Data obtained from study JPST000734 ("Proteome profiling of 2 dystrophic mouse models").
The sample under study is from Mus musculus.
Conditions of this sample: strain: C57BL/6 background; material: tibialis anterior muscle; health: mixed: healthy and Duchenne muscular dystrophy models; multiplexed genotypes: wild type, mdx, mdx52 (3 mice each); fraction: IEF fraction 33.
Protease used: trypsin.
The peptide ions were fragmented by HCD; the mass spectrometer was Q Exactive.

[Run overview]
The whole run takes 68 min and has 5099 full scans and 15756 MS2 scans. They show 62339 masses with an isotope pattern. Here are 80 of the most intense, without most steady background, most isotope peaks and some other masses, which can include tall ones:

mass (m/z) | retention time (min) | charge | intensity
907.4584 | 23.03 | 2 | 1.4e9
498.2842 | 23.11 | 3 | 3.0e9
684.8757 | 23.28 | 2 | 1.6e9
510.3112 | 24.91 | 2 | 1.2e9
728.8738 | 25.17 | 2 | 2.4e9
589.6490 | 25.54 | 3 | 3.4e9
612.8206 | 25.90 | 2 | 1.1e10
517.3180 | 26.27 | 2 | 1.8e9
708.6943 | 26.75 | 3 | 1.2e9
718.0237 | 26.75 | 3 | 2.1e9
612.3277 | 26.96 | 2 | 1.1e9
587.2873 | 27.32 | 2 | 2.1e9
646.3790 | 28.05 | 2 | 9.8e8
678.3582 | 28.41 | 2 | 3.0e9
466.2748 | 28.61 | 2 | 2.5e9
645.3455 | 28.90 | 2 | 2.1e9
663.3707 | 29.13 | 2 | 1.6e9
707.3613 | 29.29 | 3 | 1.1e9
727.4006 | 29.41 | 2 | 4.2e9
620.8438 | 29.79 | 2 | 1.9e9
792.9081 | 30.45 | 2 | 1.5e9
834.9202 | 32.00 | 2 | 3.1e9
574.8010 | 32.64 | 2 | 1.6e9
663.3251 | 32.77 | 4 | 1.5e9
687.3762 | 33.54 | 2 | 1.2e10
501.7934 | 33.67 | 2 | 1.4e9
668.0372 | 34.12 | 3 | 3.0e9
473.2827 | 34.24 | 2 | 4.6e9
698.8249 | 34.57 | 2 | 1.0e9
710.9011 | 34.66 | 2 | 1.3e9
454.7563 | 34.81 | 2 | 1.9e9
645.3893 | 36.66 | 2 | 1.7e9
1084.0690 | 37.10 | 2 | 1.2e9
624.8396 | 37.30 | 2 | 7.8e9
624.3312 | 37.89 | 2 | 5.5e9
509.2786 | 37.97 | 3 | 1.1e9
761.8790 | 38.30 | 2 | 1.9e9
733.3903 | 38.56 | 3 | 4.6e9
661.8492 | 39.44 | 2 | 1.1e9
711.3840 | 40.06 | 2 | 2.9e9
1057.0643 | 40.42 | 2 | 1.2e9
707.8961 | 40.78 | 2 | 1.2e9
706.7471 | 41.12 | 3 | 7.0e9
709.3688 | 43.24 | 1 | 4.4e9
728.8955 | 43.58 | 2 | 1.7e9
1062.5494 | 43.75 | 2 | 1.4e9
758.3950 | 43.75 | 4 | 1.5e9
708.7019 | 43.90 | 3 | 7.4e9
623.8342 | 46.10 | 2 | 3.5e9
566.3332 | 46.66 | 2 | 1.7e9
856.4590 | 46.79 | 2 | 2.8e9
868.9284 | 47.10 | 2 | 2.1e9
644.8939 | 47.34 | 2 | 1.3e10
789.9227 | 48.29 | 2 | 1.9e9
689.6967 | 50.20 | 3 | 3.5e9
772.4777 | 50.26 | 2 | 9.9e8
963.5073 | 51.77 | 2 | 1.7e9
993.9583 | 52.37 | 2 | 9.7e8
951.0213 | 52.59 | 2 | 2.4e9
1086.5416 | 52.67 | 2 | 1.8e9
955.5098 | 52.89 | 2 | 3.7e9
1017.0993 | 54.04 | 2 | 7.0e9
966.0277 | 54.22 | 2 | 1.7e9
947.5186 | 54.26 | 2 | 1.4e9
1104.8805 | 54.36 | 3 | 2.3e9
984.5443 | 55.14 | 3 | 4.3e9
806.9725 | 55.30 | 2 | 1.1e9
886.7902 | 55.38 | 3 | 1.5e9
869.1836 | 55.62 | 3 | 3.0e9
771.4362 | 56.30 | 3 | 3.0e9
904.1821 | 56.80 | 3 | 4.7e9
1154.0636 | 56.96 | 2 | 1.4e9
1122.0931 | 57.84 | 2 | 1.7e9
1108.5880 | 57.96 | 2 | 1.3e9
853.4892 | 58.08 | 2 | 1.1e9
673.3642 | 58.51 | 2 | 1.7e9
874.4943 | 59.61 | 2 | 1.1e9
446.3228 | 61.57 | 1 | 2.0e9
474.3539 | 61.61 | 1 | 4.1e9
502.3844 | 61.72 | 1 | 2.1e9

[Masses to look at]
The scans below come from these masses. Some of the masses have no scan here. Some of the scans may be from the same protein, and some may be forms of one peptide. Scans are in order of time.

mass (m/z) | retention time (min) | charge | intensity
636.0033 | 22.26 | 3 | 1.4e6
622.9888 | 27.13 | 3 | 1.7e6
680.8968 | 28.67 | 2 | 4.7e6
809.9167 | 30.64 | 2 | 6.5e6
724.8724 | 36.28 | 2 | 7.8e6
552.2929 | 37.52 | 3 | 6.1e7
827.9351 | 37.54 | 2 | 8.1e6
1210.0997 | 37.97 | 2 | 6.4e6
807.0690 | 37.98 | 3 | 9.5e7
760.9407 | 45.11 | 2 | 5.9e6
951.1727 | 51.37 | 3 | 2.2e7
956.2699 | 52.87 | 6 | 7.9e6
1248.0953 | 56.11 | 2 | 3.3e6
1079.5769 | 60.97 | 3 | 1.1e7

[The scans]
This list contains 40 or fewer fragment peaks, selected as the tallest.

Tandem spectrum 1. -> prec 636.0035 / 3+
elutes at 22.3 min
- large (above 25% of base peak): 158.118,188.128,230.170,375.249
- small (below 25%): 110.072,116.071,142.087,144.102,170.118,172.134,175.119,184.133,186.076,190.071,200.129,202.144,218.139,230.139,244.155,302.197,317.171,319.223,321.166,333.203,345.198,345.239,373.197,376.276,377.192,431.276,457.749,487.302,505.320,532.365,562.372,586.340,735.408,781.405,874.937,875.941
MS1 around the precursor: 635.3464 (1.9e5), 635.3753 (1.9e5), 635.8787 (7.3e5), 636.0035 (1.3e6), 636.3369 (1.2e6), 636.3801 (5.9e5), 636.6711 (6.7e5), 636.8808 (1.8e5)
Best match: (+229.16)-DLQGRDEQSE(+14.02)EK(+229.16) 0.85
Ions assigned:
* 376.276 = y1
* 505.320 = y2
* 735.408 = y4
* 781.405 = y11++
* 345.198 = b1
* 586.340 = b3
* 457.749 = b6++
* 244.155 = y2-H2O++
* 230.170 = tag ion

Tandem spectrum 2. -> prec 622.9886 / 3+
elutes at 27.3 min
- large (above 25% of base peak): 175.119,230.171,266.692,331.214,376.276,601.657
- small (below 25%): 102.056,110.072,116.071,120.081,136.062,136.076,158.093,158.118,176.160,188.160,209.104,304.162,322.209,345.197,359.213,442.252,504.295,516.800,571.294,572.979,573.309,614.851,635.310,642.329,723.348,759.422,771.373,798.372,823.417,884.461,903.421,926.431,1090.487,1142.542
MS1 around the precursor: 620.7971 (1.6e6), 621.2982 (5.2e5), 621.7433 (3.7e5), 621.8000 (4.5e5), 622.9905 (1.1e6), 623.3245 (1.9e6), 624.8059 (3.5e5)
Best match: (+229.16)-EM(+15.99)EAELE(+14.02)DERK(+229.16) 0.75 or (+229.16)-EM(+15.99)EAE(+14.02)LEDERK(+229.16) 0.05 or (+229.16)-EM(+15.99)E(+14.02)AELEDERK(+229.16) 0.05
Same sequence; the site is what is uncertain.
Ions assigned (best match):
* 376.276 = y1
* 266.692 = y2++
* 331.214 = y3++
* 516.800 = y6++
* 359.213 = b1
* 322.209 = y3-H2O++
* 759.422 = y4-NH3
* 442.252 = b2-CH4SO
* 571.294 = b3-CH4SO
* 642.329 = b4-CH4SO
* 771.373 = b5-CH4SO
* 884.461 = b6-CH4SO
* 1142.542 = b8-CH4SO
* 601.657 = precursor-CH4SO+++
* 102.056 = immonium E
* 230.171 = tag ion

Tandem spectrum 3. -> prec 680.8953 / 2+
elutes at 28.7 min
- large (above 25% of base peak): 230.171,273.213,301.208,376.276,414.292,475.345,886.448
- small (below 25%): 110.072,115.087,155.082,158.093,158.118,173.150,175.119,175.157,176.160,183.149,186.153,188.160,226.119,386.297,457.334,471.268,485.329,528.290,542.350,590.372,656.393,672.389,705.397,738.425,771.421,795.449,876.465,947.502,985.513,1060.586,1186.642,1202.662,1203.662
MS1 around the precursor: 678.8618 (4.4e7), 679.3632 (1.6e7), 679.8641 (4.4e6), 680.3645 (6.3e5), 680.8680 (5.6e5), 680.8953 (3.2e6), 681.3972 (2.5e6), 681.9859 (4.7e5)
Best match: (+229.16)-AIAGNDDVK(+229.16) 0.99
Ions assigned:
* 376.276 = y1
* 475.345 = y2
* 590.372 = y3
* 705.397 = y4
* 876.465 = y6
* 947.502 = y7
* 1060.586 = y8
* 301.208 = b1
* 414.292 = b2
* 485.329 = b3
* 542.350 = b4
* 656.393 = b5
* 771.421 = b6
* 886.448 = b7
* 985.513 = b8
* 273.213 = a1
* 386.297 = a2
* 457.334 = a3
* 672.389 = precursor-NH3++
* 230.171 = tag ion

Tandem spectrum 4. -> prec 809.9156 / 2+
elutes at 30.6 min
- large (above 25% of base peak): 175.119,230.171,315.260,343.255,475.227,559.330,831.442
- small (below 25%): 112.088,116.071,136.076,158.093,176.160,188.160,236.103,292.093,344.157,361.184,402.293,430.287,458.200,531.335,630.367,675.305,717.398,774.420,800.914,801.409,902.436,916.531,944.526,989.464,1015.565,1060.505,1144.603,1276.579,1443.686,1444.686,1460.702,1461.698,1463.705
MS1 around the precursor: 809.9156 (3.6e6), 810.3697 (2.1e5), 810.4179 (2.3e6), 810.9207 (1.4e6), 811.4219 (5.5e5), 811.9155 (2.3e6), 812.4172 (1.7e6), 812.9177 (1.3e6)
Best match: (+229.16)-LSEASGGLAENGER 0.99
Ions assigned:
* 175.119 = y1
* 361.184 = y3
* 475.227 = y4
* 675.305 = y6
* 902.436 = y9
* 989.464 = y10
* 1060.505 = y11
* 1276.579 = y13
* 343.255 = b1
* 430.287 = b2
* 559.330 = b3
* 630.367 = b4
* 717.398 = b5
* 774.420 = b6
* 831.442 = b7
* 944.526 = b8
* 1015.565 = b9
* 1144.603 = b10
* 158.093 = y1-NH3
* 344.157 = y3-NH3
* 458.200 = y4-NH3
* 315.260 = a1
* 402.293 = a2
* 531.335 = a3
* 916.531 = a8
* 800.914 = precursor-H2O++
* 801.409 = precursor-NH3++
* 112.088 = immonium R-NH3
* 230.171 = tag ion

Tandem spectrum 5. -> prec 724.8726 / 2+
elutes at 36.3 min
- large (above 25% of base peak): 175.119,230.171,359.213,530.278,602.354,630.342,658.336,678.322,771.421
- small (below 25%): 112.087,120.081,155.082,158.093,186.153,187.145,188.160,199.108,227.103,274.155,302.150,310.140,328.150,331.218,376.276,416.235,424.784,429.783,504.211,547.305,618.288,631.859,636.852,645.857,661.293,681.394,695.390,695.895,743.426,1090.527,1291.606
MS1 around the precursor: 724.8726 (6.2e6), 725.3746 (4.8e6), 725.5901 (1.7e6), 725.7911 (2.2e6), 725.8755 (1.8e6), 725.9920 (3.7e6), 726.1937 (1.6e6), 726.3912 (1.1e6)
Best match: (+229.16)-EGNQIPGFSDR 0.99
Ions assigned:
* 175.119 = y1
* 678.322 = y6
* 1090.527 = y10
* 359.213 = b1
* 416.235 = b2
* 530.278 = b3
* 658.336 = b4
* 771.421 = b5
* 158.093 = y1-NH3
* 661.293 = y6-NH3
* 331.218 = a1
* 630.342 = a4
* 743.426 = a5
* 155.082 = int(PG)
* 302.150 = int(PGF)
* 504.211 = int(PGFSD)
* 112.087 = immonium R-NH3
* 120.081 = immonium F
* 230.171 = tag ion

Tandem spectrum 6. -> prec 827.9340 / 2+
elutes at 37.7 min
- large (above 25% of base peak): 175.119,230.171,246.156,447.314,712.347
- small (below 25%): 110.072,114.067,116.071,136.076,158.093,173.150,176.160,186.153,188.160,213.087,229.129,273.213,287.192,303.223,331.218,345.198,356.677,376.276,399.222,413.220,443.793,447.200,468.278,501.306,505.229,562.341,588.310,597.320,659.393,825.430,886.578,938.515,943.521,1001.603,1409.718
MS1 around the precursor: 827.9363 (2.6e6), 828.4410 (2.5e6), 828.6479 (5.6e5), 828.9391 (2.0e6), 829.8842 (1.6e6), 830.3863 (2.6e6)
Best match: (+229.16)-THEDILENLDAR 0.99
Ions assigned:
* 175.119 = y1
* 246.156 = y2
* 588.310 = y5
* 943.521 = y8
* 331.218 = b1
* 468.278 = b2
* 597.320 = b3
* 712.347 = b4
* 825.430 = b5
* 938.515 = b6
* 1409.718 = b10
* 158.093 = y1-NH3
* 229.129 = y2-NH3
* 303.223 = a1
* 110.072 = immonium H
* 230.171 = tag ion

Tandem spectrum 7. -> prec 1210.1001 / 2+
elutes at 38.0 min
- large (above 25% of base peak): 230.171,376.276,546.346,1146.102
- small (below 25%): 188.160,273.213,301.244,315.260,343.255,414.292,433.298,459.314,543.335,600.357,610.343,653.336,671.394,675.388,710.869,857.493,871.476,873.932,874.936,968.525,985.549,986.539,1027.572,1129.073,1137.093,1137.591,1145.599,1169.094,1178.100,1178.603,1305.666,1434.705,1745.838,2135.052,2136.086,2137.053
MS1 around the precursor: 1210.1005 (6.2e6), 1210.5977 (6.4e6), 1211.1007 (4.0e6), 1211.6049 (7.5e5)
Best match: (+229.16)-LAEQAERYDEM(+15.99)VESM(+15.99)K(+229.16) 0.99
Ions assigned:
* 376.276 = y1
* 610.343 = y3
* 343.255 = b1
* 414.292 = b2
* 543.335 = b3
* 671.394 = b4
* 871.476 = b6
* 1027.572 = b7
* 1305.666 = b9
* 653.336 = b9++
* 1434.705 = b10
* 459.314 = y2-CH4SO
* 546.346 = y3-CH4SO
* 675.388 = y4-CH4SO
* 315.260 = a1
* 1178.100 = precursor-CH4SO++
* 230.171 = tag ion
* 1178.603 = precursor-CH4SO++ isotope

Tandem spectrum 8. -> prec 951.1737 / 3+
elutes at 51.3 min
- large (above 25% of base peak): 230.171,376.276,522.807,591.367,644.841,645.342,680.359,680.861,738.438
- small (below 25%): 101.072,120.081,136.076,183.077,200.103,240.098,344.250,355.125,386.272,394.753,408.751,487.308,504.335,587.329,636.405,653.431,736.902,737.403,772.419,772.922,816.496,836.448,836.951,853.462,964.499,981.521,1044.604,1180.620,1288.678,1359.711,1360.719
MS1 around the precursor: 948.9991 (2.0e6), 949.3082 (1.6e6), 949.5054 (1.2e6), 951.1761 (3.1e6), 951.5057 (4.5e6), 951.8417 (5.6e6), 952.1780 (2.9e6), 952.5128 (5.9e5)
Best match: (+229.16)-RPAVYIDEDALAQAQQDFSQK(+229.16) 0.99
Ions assigned:
* 376.276 = y1
* 504.335 = y2
* 591.367 = y3
* 738.438 = y4
* 853.462 = y5
* 981.521 = y6
* 1180.620 = y8
* 386.272 = b1
* 653.431 = b4
* 816.496 = b5
* 408.751 = b5++
* 1044.604 = b7
* 522.807 = b7++
* 587.329 = b8++
* 1288.678 = b9
* 644.841 = b9++
* 1359.711 = b10
* 680.359 = b10++
* 736.902 = b11++
* 772.419 = b12++
* 836.448 = b13++
* 487.308 = y2-NH3
* 964.499 = y6-NH3
* 636.405 = b4-NH3
* 200.103 = int(AQ)
* 101.072 = immonium Q
* 120.081 = immonium F
* 136.076 = immonium Y
* 230.171 = tag ion
* 645.342 = b9++ isotope
* 680.861 = b10++ isotope
* 737.403 = b11++ isotope
* 772.922 = b12++ isotope
* 836.951 = b13++ isotope
* 1360.719 = b10 isotope

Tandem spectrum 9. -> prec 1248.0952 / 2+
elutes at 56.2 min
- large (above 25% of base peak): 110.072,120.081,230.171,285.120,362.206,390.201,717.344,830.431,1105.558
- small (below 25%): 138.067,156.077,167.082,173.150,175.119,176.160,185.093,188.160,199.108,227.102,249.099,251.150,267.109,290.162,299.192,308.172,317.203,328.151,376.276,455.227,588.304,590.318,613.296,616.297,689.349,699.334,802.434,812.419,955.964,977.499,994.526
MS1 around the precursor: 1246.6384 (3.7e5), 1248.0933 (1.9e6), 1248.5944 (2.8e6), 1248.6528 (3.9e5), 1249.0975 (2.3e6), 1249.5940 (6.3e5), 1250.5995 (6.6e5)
Best match: (+229.16)-C(+57.02)PETLFQPSFIGM(+15.99)ESAGIHE 0.80 or (+229.16)-C(+57.02)PETLFQP(+15.99)SFIGMESAGIHE 0.05
Same sequence; the site is what is uncertain.
Ions assigned (best match):
* 285.120 = y2
* 455.227 = y4
* 613.296 = y6
* 390.201 = b1
* 616.297 = b3
* 717.344 = b4
* 830.431 = b5
* 977.499 = b6
* 1105.558 = b7
* 267.109 = y2-H2O
* 699.334 = b4-H2O
* 812.419 = b5-H2O
* 362.206 = a1
* 588.304 = a3
* 689.349 = a4
* 802.434 = a5
* 167.082 = int(PS-H2O)
* 185.093 = int(PS)
* 199.108 = int(PE-CO)
* 227.102 = int(PE)
* 251.150 = int(IH)
* 308.172 = int(GIH)
* 328.151 = int(PET)
* 110.072 = immonium H
* 120.081 = immonium F
* 230.171 = tag ion

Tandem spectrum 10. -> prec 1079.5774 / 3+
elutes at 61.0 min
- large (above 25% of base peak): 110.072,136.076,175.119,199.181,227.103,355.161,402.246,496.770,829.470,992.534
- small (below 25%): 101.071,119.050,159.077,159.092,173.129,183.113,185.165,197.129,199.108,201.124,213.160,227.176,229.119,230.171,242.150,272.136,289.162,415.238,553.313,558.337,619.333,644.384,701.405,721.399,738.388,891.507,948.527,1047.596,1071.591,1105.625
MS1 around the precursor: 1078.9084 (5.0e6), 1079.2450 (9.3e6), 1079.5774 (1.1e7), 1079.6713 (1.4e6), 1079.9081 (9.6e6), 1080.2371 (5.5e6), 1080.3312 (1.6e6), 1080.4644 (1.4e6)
Best match: (+229.16)-VSLDGLQEPTHSVLQALNDLQESLTGSR 0.55
Ions assigned:
* 175.119 = y1
* 644.384 = b4
* 701.405 = b5
* 1071.591 = b8
* 738.388 = b12-H2O++
* 101.071 = immonium Q
* 110.072 = immonium H
* 230.171 = tag ion

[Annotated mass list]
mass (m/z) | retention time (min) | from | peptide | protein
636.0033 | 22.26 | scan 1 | (+229.16)-DLQGRDEQSE(+14.02)EK(+229.16) | Myh9
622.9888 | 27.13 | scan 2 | (+229.16)-EM(+15.99)EAELE(+14.02)DERK(+229.16) (site uncertain) | Myh9
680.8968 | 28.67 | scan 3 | (+229.16)-AIAGNDDVK(+229.16) | Armc6
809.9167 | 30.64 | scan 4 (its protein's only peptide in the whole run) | (+229.16)-LSEASGGLAENGER | Zc3h15 (rests on one peptide)
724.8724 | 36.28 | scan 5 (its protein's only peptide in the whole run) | (+229.16)-EGNQIPGFSDR | Rabl3 (rests on one peptide)
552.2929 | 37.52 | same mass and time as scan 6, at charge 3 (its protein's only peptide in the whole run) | (+229.16)-THEDILENLDAR | Mpst (rests on one peptide)
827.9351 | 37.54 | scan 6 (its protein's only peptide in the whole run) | (+229.16)-THEDILENLDAR | Mpst (rests on one peptide)
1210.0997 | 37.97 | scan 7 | (+229.16)-LAEQAERYDEM(+15.99)VESM(+15.99)K(+229.16) | Ywhae
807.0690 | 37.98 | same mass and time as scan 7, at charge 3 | (+229.16)-LAEQAERYDEM(+15.99)VESM(+15.99)K(+229.16) | Ywhae
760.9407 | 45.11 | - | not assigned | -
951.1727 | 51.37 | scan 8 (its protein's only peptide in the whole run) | (+229.16)-RPAVYIDEDALAQAQQDFSQK(+229.16) | Epm2a (rests on one peptide)
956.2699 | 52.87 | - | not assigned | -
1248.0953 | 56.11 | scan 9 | (+229.16)-C(+57.02)PETLFQPSFIGM(+15.99)ESAGIHE (site uncertain) | Acta1 (or a close relative)
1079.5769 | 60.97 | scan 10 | (+229.16)-VSLDGLQEPTHSVLQALNDLQESLTGSR (uncertain) | Armc6, if the peptide is right

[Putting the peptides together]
- Scans 1 and 2: 2 peptides of Myosin-9 (Myh9, Q8VDD5). These scans cover residues 1572-1583 and 1593-1603 of its 1960 residues.